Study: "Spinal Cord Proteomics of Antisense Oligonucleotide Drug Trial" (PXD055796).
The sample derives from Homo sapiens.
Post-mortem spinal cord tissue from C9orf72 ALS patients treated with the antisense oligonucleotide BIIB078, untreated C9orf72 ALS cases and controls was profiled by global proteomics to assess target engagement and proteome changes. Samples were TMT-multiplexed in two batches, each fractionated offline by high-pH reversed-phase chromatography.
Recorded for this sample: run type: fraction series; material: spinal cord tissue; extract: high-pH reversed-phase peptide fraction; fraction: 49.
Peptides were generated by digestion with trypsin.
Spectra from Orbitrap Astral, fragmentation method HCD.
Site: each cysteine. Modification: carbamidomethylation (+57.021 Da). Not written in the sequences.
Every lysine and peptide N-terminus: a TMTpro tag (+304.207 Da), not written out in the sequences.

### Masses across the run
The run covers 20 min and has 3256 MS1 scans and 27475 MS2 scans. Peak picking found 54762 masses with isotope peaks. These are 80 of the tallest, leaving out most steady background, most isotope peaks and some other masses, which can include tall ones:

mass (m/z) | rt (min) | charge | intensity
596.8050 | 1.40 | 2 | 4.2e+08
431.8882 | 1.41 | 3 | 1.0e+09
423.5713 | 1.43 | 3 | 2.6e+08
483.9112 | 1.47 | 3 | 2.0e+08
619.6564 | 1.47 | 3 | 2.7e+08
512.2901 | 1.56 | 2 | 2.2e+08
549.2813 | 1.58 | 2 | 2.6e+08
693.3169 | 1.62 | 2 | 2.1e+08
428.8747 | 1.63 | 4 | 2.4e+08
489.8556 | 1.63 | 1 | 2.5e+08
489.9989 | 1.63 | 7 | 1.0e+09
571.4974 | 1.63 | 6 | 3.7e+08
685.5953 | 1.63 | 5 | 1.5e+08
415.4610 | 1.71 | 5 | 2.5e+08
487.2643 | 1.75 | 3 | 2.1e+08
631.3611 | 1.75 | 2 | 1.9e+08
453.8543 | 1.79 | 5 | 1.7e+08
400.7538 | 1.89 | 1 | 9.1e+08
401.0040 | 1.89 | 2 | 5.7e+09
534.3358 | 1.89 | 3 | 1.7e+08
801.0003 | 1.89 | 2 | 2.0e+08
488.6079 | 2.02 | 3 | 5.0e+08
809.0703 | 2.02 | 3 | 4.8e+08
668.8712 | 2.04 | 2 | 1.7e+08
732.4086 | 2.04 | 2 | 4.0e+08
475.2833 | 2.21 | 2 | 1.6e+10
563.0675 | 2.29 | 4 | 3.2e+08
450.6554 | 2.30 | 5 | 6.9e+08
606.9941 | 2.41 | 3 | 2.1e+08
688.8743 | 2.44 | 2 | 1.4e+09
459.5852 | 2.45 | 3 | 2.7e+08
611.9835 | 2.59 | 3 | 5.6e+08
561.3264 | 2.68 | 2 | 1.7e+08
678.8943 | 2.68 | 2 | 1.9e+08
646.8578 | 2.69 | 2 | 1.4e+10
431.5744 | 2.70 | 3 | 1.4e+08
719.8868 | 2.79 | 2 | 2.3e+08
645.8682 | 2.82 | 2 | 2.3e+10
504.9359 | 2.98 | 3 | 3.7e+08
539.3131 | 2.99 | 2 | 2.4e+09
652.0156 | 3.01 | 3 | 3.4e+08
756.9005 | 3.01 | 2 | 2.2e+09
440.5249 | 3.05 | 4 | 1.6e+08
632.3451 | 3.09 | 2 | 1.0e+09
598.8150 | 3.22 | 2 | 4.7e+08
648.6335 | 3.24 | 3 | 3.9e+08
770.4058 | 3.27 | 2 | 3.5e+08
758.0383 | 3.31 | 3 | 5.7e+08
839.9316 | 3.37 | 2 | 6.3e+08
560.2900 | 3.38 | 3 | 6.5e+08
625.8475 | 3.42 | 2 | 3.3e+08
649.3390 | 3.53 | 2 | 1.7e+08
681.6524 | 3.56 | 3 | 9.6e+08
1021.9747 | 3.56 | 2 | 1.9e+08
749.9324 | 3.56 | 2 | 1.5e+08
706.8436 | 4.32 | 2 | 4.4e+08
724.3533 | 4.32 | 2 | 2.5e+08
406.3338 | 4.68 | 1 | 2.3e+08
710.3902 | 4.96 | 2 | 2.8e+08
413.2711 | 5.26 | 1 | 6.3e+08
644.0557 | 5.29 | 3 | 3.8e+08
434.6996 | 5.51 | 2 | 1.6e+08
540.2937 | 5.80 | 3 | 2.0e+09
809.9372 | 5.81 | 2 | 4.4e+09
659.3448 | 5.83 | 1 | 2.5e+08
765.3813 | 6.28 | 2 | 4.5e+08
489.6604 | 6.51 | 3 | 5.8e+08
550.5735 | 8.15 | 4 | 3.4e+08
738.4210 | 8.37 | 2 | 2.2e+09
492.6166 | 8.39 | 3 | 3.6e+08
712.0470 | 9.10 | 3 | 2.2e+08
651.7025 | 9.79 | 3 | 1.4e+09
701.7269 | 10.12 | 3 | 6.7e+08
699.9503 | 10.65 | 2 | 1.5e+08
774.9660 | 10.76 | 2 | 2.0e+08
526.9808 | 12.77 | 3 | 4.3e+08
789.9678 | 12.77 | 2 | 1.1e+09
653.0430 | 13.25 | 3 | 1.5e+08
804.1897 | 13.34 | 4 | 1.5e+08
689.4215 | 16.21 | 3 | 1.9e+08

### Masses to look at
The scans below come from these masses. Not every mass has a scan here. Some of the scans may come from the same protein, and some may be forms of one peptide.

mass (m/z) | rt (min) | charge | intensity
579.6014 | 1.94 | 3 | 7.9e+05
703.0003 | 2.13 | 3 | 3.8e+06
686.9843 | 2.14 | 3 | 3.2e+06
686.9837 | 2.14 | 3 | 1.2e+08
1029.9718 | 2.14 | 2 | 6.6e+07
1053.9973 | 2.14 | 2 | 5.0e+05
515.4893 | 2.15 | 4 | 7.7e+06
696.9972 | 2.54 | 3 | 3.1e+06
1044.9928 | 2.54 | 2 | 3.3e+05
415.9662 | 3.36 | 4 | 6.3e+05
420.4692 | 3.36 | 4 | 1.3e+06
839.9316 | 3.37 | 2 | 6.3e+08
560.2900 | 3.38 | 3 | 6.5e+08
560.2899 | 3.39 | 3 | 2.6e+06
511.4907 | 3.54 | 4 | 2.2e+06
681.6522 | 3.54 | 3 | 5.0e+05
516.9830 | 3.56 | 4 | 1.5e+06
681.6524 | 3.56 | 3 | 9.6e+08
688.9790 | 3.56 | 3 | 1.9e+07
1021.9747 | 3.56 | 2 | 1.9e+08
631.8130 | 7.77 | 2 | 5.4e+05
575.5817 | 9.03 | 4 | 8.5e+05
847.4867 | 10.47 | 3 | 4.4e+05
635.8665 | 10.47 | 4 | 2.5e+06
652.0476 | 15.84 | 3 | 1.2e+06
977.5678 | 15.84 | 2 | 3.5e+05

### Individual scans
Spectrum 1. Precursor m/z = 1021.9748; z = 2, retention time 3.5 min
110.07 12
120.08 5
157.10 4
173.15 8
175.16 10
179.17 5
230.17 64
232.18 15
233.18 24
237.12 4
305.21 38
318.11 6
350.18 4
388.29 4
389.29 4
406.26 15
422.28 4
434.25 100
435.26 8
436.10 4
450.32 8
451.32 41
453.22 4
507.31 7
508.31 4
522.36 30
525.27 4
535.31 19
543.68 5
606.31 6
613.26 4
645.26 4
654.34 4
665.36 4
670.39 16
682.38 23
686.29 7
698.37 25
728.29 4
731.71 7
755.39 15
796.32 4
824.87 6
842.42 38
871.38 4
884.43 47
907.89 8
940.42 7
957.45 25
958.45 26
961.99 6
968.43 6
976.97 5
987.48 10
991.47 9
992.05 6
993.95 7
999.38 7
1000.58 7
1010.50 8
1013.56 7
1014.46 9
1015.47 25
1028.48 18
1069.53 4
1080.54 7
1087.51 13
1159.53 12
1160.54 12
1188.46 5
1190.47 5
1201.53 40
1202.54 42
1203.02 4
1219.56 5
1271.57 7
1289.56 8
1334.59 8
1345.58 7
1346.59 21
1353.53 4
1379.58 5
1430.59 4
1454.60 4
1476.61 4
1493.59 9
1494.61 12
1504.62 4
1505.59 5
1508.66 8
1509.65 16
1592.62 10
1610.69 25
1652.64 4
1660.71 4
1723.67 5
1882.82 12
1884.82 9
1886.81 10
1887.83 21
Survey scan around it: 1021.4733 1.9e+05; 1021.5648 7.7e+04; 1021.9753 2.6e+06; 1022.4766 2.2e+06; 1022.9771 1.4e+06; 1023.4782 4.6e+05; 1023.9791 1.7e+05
Fragment annotation: y1 +K (451.32) | y2 +A (522.36) | y3 +C (682.38) | y4 +C (842.42) | y5 +D (957.45) | y6 +A (1028.48) | y7 +M (1159.53) | y9 +GE (1345.58) | y10 +Y (1508.66) | b1 +E (434.25) | b2 +T (535.31) | b3 +Y (698.37) | b4 +G (755.39) | b5 +E (884.43) | b6 +M (1015.47) | b8 +AD (1201.53) | b11 +CCA (1592.62) | y3-NH3 (665.36) | y5-NH3 (940.42) | a1 (406.26) | a2 (507.31) | int GEM (318.11) | int DCC (436.10) | tag ion (305.21) | y5+i (958.45) | b8+i (1202.54)
Proposed peptide: ETYGEMADCCAK - 99%
Protein: Albumin (ALB, P02768)

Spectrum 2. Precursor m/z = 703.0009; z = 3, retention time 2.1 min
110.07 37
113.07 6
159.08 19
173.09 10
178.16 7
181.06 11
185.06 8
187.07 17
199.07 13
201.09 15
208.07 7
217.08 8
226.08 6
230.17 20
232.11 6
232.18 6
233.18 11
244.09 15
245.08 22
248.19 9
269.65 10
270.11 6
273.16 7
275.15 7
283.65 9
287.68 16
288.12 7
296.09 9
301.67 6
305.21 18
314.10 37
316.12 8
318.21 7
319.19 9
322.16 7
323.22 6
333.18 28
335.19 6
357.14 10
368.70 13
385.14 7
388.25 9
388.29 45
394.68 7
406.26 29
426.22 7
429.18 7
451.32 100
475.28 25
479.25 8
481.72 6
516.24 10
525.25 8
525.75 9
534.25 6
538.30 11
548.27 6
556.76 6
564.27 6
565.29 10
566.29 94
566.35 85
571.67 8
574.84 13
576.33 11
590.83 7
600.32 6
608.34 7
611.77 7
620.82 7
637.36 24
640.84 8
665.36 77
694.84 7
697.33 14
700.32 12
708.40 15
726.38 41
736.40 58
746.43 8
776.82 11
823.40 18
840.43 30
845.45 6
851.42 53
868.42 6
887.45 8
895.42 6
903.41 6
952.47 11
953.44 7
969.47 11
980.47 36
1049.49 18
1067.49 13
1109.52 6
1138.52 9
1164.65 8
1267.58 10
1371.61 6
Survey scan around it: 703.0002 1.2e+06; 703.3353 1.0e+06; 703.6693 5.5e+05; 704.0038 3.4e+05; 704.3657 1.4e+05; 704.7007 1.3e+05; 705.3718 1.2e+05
Fragment annotation: y1 +K (451.32) | y2 +D (566.35) | y3 +C (726.38) | y4 +N (840.43) | y5 +E (969.47) | y7(2+) +SA (564.27) | y9 +DE (1371.61) | b1 +T (406.26) | b2 +C (566.29) | b3 +V (665.36) | b4 +A (736.40) | b5 +D (851.42) | b6 +E (980.47) | b7 +S (1067.49) | b8 +A (1138.52) | b9 +E (1267.58) | y4-NH3 (823.40) | y7-H2O (1109.52) | b2-H2O (548.27) | b7-H2O (1049.49) | a2 (538.30) | a3 (637.36) | a4 (708.40) | a6 (952.47) | precursor-NH3(3+) (697.33) | int SA (159.08) | int AE-CO (173.09) | int AD (187.07) | int AE (201.09) | int EN-H2O (226.08) | int EN (244.09) | int DE (245.08) | int ESA-H2O (270.11) | int ESA (288.12) | int ADE (316.12) | tag ion (305.21)
Proposed peptide: TCVADESAENCDK - 99%
Protein: Albumin (ALB, P02768)

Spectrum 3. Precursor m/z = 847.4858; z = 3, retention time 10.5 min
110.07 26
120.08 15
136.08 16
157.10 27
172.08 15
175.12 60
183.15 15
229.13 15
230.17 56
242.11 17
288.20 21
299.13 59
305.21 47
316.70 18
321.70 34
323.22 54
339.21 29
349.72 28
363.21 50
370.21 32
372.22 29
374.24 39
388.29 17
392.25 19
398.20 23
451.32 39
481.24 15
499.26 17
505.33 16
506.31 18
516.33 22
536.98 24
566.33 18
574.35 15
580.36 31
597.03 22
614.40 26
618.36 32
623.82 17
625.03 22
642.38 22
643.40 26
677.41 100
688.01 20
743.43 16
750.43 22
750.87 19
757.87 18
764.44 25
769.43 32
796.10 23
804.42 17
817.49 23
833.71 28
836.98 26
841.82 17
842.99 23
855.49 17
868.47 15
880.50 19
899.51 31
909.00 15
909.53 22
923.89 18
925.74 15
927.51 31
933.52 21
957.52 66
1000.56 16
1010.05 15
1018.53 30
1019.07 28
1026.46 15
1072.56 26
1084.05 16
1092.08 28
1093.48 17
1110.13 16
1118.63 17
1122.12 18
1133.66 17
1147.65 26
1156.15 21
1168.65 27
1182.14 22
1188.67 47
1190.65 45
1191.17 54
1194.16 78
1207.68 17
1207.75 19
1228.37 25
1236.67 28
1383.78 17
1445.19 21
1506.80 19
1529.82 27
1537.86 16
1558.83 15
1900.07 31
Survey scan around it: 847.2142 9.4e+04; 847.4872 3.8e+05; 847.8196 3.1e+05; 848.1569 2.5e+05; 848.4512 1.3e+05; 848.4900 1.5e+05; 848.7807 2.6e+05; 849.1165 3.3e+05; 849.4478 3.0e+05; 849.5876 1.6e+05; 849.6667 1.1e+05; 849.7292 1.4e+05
Fragment annotation: y1 +R (175.12) | y2 +L (288.20) | y8 (933.52) | y11 +GDK (1537.86) | y11(2+) (769.43) | y13(2+) +LF (899.51) | b1 +S (392.25) | b2 +L (505.33) | b3 +H (642.38) | b3(2+) (321.70) | b4 +T (743.43) | b4(2+) (372.22) | y15-NH3(2+) (1010.05) | b4-H2O(2+) (363.21) | b15-NH3(2+) (1118.63) | a3 (614.40) | precursor-NH3(3+) (841.82) | H immonium (110.07) | F immonium (120.08) | tag ion (305.21)
Proposed peptide: SLHTLFGDKLCTVATLR - 98%
Protein: Albumin (ALB, P02768)

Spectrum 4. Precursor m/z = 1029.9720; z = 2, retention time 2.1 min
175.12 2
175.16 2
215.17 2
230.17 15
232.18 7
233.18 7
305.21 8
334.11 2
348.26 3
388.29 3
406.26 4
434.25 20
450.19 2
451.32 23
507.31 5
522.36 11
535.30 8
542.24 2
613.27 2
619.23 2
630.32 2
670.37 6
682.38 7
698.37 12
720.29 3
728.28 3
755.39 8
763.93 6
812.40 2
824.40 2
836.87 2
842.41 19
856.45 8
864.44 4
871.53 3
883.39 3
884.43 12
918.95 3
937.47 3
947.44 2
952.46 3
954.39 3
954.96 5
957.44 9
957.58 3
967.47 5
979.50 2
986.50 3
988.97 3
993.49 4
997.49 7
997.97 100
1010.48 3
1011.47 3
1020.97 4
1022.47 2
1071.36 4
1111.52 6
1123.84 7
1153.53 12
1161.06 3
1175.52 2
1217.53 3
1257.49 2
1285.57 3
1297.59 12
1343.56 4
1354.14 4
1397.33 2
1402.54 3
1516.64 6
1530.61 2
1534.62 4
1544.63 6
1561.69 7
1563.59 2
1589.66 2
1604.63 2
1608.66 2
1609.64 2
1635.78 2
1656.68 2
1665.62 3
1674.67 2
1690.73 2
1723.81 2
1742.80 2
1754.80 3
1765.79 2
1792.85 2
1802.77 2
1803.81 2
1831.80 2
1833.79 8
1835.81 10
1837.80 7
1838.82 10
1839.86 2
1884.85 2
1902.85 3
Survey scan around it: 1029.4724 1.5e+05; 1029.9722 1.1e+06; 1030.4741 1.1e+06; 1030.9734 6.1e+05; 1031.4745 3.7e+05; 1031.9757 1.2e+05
Compared with scan 1, the neutral mass is about 15.99 Da heavier. Recurring here: that scan's b3, b4, b5, y1, y2, y3, y4 and y5. Shifted by that mass: that scan's b8 to 1217.53, y7 to 1175.52.
Fragment annotation: y1 +K (451.32) | y2 +A (522.36) | y3 +C (682.38) | y4 +C (842.41) | y5 +D (957.44) | y7 +M[Oxidation]A (1175.52) | b1 +E (434.25) | b2 +T (535.30) | b3 +Y (698.37) | b4 +G (755.39) | b5 +E (884.43) | b8 +M[Oxidation]AD (1217.53) | y4-H2O (824.40) | y6-H2O (1010.48) | y6-NH3 (1011.47) | y7-CH4SO (1111.52) | y9-CH4SO (1297.59) | y9-H2O (1343.56) | y11-CH4SO (1561.69) | y11-NH3 (1608.66) | b6-CH4SO (967.47) | b8-CH4SO (1153.53) | b11-CH4SO (1544.63) | a1 (406.26) | a2 (507.31) | a3 (670.37) | precursor-CH4SO(2+) (997.97) | precursor-H2O(2+) (1020.97) | int GEM[Oxidation] (334.11) | tag ion (305.21)
Proposed peptide: ETYGEM[Oxidation]ADCCAK - 99%
Protein: Albumin (ALB, P02768)

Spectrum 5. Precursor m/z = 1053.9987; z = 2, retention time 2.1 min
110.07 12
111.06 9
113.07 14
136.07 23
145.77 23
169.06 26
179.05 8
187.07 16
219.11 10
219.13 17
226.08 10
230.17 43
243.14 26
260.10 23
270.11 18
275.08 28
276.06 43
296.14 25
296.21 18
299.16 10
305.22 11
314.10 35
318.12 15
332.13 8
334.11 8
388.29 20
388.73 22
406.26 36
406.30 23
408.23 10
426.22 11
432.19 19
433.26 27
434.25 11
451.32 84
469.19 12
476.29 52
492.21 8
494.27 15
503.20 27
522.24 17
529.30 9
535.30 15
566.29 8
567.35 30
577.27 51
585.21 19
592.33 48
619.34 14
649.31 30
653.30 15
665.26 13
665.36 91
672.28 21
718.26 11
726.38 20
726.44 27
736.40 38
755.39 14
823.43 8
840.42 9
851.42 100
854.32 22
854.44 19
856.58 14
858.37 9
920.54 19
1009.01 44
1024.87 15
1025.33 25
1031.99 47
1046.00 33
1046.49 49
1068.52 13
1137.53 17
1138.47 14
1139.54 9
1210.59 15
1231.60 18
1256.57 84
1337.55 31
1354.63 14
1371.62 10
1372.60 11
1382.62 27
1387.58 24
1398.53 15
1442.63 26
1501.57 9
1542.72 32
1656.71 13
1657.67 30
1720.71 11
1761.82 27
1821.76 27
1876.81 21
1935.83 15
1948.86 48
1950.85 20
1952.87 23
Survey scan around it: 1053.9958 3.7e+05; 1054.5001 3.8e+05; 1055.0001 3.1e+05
The same neutral mass as scan 2, at another charge and at about the same time. The peaks in common include scan 2's b2, b3, b4, b5, y1, y3, y4 and y9.
Fragment annotation: y1 +K (451.32) | y3 +CD (726.38) | y4 +N (840.42) | y8 (1256.57) | y9 +D (1371.62) | y10 +A (1442.63) | b1 +T (406.26) | b2 +C (566.29) | b3 +V (665.36) | b4 +A (736.40) | b5 +D (851.42) | b12 (1656.71) | a5 (823.43) | tag ion (305.22)
Proposed peptide: TCVADESAENCDK - 99%
Protein: Albumin (ALB, P02768)

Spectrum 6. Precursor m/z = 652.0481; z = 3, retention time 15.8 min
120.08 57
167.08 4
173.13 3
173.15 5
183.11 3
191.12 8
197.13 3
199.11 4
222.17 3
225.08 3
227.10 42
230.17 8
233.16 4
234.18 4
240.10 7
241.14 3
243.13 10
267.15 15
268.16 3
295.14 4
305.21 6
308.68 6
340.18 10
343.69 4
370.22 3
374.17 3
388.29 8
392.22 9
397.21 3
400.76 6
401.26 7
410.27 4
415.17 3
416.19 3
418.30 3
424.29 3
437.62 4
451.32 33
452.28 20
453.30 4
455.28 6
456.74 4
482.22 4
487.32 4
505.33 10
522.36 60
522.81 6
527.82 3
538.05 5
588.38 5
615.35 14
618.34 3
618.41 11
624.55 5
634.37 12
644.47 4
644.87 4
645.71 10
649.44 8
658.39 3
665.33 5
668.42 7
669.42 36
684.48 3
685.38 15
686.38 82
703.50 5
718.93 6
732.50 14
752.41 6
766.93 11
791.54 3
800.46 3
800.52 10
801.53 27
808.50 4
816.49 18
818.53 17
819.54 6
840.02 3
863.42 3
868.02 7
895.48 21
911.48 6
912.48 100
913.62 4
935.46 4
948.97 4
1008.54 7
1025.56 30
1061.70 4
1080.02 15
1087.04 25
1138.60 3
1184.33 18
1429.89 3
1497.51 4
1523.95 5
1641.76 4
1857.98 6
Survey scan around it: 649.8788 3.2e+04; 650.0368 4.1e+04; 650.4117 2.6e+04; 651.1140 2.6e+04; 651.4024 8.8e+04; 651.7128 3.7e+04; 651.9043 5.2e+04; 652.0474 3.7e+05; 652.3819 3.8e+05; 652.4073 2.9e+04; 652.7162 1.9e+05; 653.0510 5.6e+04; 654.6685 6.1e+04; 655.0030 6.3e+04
Fragment annotation: y1 +K (451.32) | y2 +A (522.36) | y3 +F (669.42) | y4 +F (816.49) | b1 +F (452.28) | b2 +Y (615.35) | b3 +A (686.38) | b5 +PE (912.48) | b6 +L (1025.56) | y2-NH3 (505.33) | a1 (424.29) | a3 (658.39) | int PE-CO (199.11) | int PE (227.10) | int EL (243.13) | int FF-CO (267.15) | int FF (295.14) | int PEL (340.18) | F immonium (120.08) | tag ion (305.21)
Proposed peptide: FYAPELLFFAK - 99%
Protein: Albumin (ALB, P02768)

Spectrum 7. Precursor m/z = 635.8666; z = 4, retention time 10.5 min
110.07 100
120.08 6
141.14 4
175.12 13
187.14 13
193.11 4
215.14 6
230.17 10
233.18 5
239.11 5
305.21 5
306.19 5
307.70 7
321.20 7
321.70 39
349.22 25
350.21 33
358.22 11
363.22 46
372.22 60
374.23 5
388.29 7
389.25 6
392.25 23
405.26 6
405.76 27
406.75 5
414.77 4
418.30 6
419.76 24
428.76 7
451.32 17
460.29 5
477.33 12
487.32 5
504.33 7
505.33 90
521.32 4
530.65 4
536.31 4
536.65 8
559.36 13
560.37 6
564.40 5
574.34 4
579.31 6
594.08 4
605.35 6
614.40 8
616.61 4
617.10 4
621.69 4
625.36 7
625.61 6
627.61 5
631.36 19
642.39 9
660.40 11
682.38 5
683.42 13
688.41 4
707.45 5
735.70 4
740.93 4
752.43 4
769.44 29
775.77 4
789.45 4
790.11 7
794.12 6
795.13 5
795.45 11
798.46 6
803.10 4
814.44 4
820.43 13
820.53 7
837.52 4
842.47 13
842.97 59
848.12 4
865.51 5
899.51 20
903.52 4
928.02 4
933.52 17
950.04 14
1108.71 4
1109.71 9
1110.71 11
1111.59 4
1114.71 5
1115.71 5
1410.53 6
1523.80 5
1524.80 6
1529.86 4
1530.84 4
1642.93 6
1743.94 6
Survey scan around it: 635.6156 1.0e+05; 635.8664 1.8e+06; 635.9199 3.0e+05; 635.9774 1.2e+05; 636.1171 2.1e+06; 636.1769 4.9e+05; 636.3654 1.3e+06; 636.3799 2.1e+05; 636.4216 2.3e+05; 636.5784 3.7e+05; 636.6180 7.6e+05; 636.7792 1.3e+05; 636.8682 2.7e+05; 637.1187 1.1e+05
Same neutral mass as scan 3, in a different charge state and at about the same time. Shared peaks include that scan's b2, b3, b3(2+), b4(2+), y1, y8, y11(2+) and y13(2+).
Fragment annotation: y1 +R (175.12) | y3 +TL (389.25) | y4 +A (460.29) | y5 +V (559.36) | y6 +T (660.40) | y7 +C (820.43) | y8 +L (933.52) | y9(2+) +K (683.42) | y10(2+) +D (740.93) | y11(2+) +G (769.44) | y12(2+) +F (842.97) | y13(2+) +L (899.51) | y14(2+) +T (950.04) | b1 +S (392.25) | b2 +L (505.33) | b3 +H (642.39) | b3(2+) (321.70) | b4(2+) +T (372.22) | b5(2+) +L (428.76) | b9(3+) (536.65) | b10(3+) +L (574.34) | b16(3+) (789.45) | b2-H2O (487.32) | b4-H2O(2+) (363.22) | b5-H2O(2+) (419.76) | b8-H2O(2+) (579.31) | a2 (477.33) | a3 (614.40) | precursor-H2O(4+) (631.36) | int TL-CO (187.14) | int TL (215.14) | int HT (239.11) | int GDK (605.35) | H immonium (110.07) | F immonium (120.08) | tag ion (305.21)
Proposed peptide: SLHTLFGDKLCTVATLR - 99%
Protein: Albumin (ALB, P02768)

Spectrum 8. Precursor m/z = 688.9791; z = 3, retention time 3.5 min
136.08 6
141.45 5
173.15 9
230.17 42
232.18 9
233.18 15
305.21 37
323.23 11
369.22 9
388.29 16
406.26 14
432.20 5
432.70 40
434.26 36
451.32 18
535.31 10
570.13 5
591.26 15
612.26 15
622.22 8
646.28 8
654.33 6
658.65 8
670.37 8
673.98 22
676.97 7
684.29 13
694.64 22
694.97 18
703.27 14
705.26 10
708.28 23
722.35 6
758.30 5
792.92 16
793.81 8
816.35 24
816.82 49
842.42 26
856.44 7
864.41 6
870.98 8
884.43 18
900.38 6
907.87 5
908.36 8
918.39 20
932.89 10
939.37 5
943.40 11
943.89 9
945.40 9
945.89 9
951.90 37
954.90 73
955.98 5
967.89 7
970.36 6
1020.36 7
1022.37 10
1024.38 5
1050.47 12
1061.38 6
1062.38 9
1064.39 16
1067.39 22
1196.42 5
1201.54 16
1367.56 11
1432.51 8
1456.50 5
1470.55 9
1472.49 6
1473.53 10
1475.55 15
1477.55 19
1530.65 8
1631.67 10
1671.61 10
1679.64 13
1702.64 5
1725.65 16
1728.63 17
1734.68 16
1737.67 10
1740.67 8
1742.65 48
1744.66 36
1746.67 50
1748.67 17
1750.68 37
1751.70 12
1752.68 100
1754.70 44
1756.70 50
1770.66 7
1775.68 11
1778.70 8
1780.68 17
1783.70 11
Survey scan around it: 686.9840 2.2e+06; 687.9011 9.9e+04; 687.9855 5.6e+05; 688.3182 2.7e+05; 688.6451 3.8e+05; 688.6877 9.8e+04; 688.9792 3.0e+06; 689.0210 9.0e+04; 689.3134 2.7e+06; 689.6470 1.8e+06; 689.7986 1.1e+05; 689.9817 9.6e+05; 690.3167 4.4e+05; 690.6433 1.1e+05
Fragment annotation: none made
Proposed peptide: no confident match

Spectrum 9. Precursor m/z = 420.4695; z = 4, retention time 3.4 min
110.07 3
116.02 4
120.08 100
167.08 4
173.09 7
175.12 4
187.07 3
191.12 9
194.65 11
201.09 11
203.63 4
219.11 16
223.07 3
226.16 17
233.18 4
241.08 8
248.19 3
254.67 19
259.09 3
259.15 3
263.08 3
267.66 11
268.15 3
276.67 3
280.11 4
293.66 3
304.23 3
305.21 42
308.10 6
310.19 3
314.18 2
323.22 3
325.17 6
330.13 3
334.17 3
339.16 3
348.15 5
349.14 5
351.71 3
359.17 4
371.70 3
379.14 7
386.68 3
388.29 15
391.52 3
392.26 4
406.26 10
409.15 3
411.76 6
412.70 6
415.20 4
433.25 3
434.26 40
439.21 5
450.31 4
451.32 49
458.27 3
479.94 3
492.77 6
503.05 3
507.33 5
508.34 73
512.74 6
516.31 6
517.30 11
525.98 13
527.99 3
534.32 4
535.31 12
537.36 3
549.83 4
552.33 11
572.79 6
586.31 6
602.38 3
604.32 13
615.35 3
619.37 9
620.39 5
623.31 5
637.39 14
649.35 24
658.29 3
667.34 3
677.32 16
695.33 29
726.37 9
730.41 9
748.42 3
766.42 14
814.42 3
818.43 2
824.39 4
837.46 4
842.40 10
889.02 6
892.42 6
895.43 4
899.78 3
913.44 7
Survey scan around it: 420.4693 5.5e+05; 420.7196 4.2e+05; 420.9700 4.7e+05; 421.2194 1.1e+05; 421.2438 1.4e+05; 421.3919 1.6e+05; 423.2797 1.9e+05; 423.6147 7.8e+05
Fragment annotation: y1 +K (451.32) | y1(2+) (226.16) | y2 +G (508.34) | y2(2+) (254.67) | y3 +E (637.39) | y4 +E (766.42) | y5 +A (837.46) | y6(2+) +F (492.77) | y7(2+) +C (572.79) | y8(2+) +T (623.31) | b1 +E (434.26) | b2 +T (535.31) | b3 +C (695.33) | b4 +F (842.40) | b5 +A (913.44) | y3-H2O (619.37) | y3-H2O(2+) (310.19) | y4-H2O (748.42) | b2-H2O (517.30) | b3-H2O (677.32) | b4-H2O (824.39) | b5-H2O (895.43) | a1 (406.26) | a3 (667.34) | int AE-CO (173.09) | int EG (187.07) | int FA-CO (191.12) | int AE (201.09) | int FA (219.11) | int EE-H2O (241.08) | int EE (259.09) | int CF-CO (280.11) | int CF (308.10) | int AEE (330.13) | int FAE (348.15) | int CFA (379.14) | int TCF (409.15) | F immonium (120.08) | tag ion (305.21)
Proposed peptide: ETCFAEEGK - 99%
Protein: Albumin (ALB, P02768)

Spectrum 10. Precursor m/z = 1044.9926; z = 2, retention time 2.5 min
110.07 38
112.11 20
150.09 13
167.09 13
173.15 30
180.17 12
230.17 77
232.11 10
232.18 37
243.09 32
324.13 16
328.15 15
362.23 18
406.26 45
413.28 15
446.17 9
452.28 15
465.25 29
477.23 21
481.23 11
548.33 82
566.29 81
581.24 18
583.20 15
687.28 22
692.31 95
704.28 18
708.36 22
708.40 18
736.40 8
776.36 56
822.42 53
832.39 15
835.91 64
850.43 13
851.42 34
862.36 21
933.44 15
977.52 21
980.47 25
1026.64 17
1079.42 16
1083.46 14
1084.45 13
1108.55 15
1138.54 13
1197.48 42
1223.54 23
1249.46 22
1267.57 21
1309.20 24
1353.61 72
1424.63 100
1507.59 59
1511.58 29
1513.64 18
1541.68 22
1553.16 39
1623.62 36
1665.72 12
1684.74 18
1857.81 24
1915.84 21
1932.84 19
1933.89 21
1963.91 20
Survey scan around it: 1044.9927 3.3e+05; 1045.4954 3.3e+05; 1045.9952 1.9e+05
Relative to scan 2, this peptide measures about 18.01 Da lighter. The peaks in common include that scan's b1, b2, b4, b5, b6, b8 and b9. Moved by the same mass: scan 2's y2 to 548.33, y3 to 708.36, y4 to 822.42, y9 to 1353.61.
Fragment annotation: y2 +D[Dehydrated]K (548.33) | y3 +C (708.36) | y4 +N (822.42) | y9 (1353.61) | y10 +A (1424.63) | b1 +T (406.26) | b2 +C (566.29) | b4 +VA (736.40) | b5 +D (851.42) | b6 +E (980.47) | b8 +SA (1138.54) | b9 +E (1267.57) | y5-H2O (933.44) | y12-H2O (1665.72) | a4 (708.40) | int CVAD (446.17)
Proposed peptide: TCVADESAENCD[Dehydrated]K - 90%
Protein: Albumin (ALB, P02768)

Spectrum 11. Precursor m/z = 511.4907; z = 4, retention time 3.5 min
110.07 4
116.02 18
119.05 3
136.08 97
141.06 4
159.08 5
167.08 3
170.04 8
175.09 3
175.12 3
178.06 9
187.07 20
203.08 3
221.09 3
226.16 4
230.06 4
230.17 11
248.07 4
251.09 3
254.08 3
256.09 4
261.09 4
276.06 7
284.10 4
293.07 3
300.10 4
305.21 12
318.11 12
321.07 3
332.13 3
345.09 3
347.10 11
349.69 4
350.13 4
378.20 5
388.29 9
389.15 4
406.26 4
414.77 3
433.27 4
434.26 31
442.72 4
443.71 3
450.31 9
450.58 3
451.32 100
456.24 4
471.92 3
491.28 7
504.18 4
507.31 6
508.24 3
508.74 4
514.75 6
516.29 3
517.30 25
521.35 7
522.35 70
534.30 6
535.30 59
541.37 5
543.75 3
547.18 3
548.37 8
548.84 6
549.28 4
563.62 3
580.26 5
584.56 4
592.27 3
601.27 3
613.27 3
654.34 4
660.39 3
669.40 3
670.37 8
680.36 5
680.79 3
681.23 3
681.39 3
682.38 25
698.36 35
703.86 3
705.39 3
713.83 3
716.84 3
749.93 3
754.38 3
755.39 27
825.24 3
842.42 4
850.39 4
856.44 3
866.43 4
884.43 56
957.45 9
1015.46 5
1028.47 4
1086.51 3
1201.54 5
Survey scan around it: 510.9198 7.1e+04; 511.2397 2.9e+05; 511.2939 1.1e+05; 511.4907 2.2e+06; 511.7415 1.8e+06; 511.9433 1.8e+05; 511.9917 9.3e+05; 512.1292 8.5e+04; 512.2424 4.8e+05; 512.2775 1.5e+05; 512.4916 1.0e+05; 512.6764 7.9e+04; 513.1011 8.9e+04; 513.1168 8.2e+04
Same neutral mass as scan 1, at another charge and at about the same time. Shared peaks include that scan's b6, b8, y1, y2, y3, y4, y5 and y6.
Fragment annotation: y1 +K (451.32) | y1(2+) (226.16) | y2 +A (522.35) | y3 +C (682.38) | y4 +C (842.42) | y5 +D (957.45) | y6 +A (1028.47) | y6(2+) (514.75) | y7(2+) +M (580.26) | b1 +E (434.26) | b2 +T (535.30) | b3 +Y (698.36) | b4 +G (755.39) | b5 +E (884.43) | b6 +M (1015.46) | b7 +A (1086.51) | b8 +D (1201.54) | b2-H2O (517.30) | b3-H2O (680.36) | b5-H2O (866.43) | a1 (406.26) | a2 (507.31) | a3 (670.37) | int GE-CO (159.08) | int MA-CO (175.09) | int GE (187.07) | int MA (203.08) | int YG (221.09) | int DC-CO (248.07) | int DC (276.06) | int CC-CO (293.07) | int GEM-H2O (300.10) | int GEM (318.11) | int CC (321.07) | int EMA (332.13) | int ADC (347.10) | int YGE (350.13) | int GEMA (389.15) | Y immonium (136.08) | tag ion (305.21)
Proposed peptide: ETYGEMADCCAK - 99%
Protein: Albumin (ALB, P02768)

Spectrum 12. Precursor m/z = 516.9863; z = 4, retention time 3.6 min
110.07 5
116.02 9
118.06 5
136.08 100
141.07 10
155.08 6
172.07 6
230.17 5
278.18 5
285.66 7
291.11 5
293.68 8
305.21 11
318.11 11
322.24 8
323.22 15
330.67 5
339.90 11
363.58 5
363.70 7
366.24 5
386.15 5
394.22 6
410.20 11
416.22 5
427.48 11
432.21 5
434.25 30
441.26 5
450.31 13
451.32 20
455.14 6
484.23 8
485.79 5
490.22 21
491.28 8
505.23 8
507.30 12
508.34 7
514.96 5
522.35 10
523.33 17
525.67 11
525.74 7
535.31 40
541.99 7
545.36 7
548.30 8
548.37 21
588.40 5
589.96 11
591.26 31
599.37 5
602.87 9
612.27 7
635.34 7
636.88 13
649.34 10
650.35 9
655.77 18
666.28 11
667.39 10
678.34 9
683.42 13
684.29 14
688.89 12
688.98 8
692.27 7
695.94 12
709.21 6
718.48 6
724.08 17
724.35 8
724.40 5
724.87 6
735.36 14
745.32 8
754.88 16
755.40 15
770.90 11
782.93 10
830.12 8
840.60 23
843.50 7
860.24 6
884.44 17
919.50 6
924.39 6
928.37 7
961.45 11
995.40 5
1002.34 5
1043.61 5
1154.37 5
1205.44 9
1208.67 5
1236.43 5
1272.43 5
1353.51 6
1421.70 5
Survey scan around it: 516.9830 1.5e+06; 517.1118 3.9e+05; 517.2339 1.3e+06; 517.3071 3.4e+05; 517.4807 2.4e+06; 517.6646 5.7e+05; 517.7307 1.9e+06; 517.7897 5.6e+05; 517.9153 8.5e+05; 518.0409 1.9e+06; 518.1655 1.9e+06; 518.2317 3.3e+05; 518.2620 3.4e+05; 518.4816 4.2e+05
Against scan 1, the neutral mass is about 21.98 Da heavier. Recurring here: scan 1's b1, b2, b4, b5, y1 and y2.
Fragment annotation: y1 +K (451.32) | y2 +A (522.35) | y5(2+) +D[Cation:Na]CC (490.22) | y6(2+) +A (525.74) | y7(2+) +M (591.26) | y8(2+) +E (655.77) | y9(2+) +G (684.29) | b1 +E (434.25) | b2 +T (535.31) | b4 +YG (755.40) | b5 +E (884.44) | a2 (507.30) | precursor(3+) (688.98) | int GEM (318.11) | Y immonium (136.08) | tag ion (305.21)
Proposed peptide: ETYGEMADCCAK plus a sodium ion in place of a proton (+21.982 Da), site not determined - 90%
Protein: Albumin (ALB, P02768)

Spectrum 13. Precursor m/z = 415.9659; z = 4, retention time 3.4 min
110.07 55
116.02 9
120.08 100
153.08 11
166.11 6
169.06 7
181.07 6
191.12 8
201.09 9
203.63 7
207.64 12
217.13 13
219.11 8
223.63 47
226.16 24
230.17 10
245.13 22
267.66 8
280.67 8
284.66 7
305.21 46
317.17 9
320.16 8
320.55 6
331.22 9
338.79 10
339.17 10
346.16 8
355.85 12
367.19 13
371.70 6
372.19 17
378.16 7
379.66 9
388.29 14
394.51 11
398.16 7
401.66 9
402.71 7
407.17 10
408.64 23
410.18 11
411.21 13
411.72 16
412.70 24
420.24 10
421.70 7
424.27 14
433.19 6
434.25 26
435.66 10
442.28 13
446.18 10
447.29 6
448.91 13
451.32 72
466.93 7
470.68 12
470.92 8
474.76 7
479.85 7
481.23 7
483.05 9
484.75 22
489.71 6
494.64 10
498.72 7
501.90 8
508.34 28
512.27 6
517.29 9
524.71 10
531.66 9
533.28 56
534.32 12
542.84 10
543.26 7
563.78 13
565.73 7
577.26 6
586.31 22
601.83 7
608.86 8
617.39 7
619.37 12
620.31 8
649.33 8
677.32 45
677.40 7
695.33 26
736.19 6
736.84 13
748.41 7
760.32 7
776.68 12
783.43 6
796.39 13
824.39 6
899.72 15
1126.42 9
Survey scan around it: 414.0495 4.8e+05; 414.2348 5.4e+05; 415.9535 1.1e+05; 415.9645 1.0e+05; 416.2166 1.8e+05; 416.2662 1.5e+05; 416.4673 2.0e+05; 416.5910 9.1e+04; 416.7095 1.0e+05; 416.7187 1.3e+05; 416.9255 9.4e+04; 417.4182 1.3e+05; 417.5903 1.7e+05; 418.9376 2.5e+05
Fragment annotation: y1 +K (451.32) | y1(2+) (226.16) | y2 +G (508.34) | y4 +E[Dehydrated]E (748.41) | y7(2+) +CFA (563.78) | b1 +E (434.25) | b3 +TC (695.33) | y3-H2O (619.37) | y6-H2O(2+) (474.76) | b2-H2O (517.29) | b3-H2O (677.32) | b4-H2O (824.39) | F immonium (120.08) | tag ion (305.21)
Proposed peptide: ETCFAE[Dehydrated]EGK - 30%; ETCFAEE[Dehydrated]GK - 25%; ET[Dehydrated]CFAEEGK - 20%; something else - 25%
The fragments leave the site open.
Protein: Albumin (ALB, P02768), if the peptide is right

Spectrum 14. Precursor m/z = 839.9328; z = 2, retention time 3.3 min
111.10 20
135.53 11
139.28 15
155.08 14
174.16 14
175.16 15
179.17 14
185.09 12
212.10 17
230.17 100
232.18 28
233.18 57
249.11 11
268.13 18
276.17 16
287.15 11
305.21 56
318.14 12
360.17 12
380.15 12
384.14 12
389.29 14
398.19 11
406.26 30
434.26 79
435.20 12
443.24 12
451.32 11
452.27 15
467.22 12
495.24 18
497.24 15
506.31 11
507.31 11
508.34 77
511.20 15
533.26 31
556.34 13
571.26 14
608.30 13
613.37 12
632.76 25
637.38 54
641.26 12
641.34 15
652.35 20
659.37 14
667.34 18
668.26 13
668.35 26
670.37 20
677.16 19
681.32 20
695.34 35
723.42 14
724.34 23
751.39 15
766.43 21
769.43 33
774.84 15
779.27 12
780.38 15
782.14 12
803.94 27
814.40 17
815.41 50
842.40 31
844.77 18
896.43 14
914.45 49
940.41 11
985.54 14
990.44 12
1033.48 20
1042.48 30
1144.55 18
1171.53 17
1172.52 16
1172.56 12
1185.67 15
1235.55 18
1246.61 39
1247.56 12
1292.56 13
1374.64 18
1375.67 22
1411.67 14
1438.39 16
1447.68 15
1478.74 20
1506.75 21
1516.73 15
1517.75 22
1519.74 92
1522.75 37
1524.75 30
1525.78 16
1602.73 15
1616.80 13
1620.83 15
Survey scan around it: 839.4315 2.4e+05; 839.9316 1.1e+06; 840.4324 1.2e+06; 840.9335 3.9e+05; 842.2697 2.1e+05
Same neutral mass as scan 9, at another charge and at about the same time. The peaks in common include that scan's b1, b3, b4, y1, y2, y3 and y4.
Fragment annotation: y1 +K (451.32) | y2 +G (508.34) | y3 +E (637.38) | y4 +E (766.43) | y7 +CFA (1144.55) | b1 +E (434.26) | b3 +TC (695.34) | b4 +F (842.40) | b6 +AE (1042.48) | b7 +E (1171.53) | a1 (406.26) | a2 (507.31) | a3 (667.34) | a4 (814.40) | tag ion (305.21)
Proposed peptide: ETCFAEEGK - 99%
Protein: Albumin (ALB, P02768)

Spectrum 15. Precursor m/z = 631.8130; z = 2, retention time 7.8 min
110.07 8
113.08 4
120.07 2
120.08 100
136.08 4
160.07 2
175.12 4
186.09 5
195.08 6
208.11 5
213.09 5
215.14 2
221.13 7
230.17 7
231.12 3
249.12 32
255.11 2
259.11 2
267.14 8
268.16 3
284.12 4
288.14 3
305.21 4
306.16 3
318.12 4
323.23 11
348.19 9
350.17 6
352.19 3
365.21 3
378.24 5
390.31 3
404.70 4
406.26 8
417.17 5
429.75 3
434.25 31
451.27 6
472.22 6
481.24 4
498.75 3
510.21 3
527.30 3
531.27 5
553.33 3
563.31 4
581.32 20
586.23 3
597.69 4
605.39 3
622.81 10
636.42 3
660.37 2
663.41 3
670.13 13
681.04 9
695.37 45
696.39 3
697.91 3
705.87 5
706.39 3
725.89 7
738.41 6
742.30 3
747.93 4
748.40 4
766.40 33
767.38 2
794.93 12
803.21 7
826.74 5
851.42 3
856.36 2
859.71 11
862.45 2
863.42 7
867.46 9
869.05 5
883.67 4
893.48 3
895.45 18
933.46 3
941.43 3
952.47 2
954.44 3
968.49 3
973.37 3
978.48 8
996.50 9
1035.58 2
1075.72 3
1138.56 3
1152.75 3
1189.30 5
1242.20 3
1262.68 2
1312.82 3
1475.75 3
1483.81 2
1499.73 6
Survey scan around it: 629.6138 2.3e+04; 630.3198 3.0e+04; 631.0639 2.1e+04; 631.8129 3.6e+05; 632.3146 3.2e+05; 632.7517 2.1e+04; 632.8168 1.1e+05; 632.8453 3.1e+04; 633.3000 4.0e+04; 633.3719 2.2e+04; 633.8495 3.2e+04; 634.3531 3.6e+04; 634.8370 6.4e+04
Fragment annotation: y1 +T (120.07) | y2 +F (267.14) | b1 +E (434.25) | b2 +F (581.32) | b3 +N (695.37) | b4 +A (766.40) | b5 +E (895.45) | b6 +T (996.50) | y2-H2O (249.12) | y3-H2O (350.17) | b2-H2O (563.31) | b4-H2O (748.40) | b6-H2O (978.48) | a1 (406.26) | a2 (553.33) | a4 (738.41) | precursor-H2O(2+) (622.81) | F immonium (120.08) | tag ion (305.21)
Proposed peptide: EFNAETFT - 99%
Protein: Albumin (ALB, P02768)

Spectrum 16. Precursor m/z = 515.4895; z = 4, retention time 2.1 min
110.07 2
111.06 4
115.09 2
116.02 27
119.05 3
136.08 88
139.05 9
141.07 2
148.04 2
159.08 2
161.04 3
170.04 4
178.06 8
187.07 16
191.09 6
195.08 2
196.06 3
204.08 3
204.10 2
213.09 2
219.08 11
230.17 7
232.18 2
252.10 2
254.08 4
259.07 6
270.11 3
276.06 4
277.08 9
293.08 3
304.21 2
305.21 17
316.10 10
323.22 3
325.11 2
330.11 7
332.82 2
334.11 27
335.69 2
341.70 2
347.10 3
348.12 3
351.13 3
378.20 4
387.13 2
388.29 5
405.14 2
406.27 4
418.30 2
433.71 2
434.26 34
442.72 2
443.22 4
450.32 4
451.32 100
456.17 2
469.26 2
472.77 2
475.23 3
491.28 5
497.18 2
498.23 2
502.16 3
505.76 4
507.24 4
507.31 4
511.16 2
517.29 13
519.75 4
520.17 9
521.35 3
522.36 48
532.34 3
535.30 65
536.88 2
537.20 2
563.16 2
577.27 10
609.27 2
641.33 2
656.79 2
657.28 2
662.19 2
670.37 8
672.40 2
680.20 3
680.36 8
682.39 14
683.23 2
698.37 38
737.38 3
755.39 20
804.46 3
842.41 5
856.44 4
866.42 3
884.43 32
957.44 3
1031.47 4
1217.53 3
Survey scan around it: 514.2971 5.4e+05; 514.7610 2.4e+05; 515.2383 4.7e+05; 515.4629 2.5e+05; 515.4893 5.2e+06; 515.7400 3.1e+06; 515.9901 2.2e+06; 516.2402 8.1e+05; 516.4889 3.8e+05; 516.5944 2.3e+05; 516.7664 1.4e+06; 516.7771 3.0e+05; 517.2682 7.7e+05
The same neutral mass as scan 4, in a different charge state and at about the same time. Recurring here: scan 4's b4, b5, b8, y1, y2, y3, y4 and y5.
Fragment annotation: y1 +K (451.32) | y2 +A (522.36) | y3 +C (682.39) | y3(2+) (341.70) | y4 +C (842.41) | y5 +D (957.44) | b1 +E (434.26) | b2 +T (535.30) | b3 +Y (698.37) | b4 +G (755.39) | b5 +E (884.43) | b6 +M[Oxidation] (1031.47) | b8 +AD (1217.53) | b2-H2O (517.29) | b3-H2O (680.36) | b4-H2O (737.38) | b5-H2O (866.42) | a1 (406.27) | a2 (507.31) | a3 (670.37) | a5 (856.44) | int GE-CO (159.08) | int GE (187.07) | int M[Oxidation]A-CO (191.09) | int M[Oxidation]A (219.08) | int EM[Oxidation]-H2O (259.07) | int DC (276.06) | int EM[Oxidation] (277.08) | int GEM[Oxidation]-H2O (316.10) | int EM[Oxidation]A-H2O (330.11) | int GEM[Oxidation] (334.11) | int ADC (347.10) | int EM[Oxidation]A (348.12) | int GEM[Oxidation]A (405.14) | Y immonium (136.08) | tag ion (305.21)
Proposed peptide: ETYGEM[Oxidation]ADCCAK - 99%
Protein: Albumin (ALB, P02768)

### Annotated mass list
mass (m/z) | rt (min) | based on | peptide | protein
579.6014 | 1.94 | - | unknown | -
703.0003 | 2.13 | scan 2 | TCVADESAENCDK | ALB
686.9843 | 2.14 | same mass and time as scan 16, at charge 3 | ETYGEM[Oxidation]ADCCAK | ALB
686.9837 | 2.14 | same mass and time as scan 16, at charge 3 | ETYGEM[Oxidation]ADCCAK | ALB
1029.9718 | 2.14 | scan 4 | ETYGEM[Oxidation]ADCCAK | ALB
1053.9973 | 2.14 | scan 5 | TCVADESAENCDK | ALB
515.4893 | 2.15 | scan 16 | ETYGEM[Oxidation]ADCCAK | ALB
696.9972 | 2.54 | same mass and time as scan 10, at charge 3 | TCVADESAENCD[Dehydrated]K | ALB
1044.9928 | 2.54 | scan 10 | TCVADESAENCD[Dehydrated]K | ALB
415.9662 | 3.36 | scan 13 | ETCFAE[Dehydrated]EGK (only a guess) | ALB, if the peptide is right
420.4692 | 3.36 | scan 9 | ETCFAEEGK | ALB
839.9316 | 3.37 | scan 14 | ETCFAEEGK | ALB
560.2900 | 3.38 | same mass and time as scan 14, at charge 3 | ETCFAEEGK | ALB
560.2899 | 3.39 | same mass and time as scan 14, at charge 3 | ETCFAEEGK | ALB
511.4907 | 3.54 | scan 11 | ETYGEMADCCAK | ALB
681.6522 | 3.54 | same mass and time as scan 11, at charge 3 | ETYGEMADCCAK | ALB
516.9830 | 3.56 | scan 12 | ETYGEMADCCAK with a sodium ion in place of a proton (+21.982 Da); the site is not settled | ALB
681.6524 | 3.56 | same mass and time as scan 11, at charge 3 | ETYGEMADCCAK | ALB
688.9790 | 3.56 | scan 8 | unknown | -
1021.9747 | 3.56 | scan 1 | ETYGEMADCCAK | ALB
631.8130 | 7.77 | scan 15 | EFNAETFT | ALB
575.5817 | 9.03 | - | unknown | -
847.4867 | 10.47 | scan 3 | SLHTLFGDKLCTVATLR | ALB
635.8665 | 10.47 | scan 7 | SLHTLFGDKLCTVATLR | ALB
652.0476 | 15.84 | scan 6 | FYAPELLFFAK | ALB
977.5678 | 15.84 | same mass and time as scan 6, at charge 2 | FYAPELLFFAK | ALB

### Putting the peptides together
- Scans 1, 2, 3, 4, 5, 6, 7, 9, 10, 11, 12, 14, 15 and 16: 6 peptides of Albumin (ALB, P02768). These scans cover residues 76-117, 173-183, 525-532 and 589-597 of its 609 residues. Scan 13 may belong here too.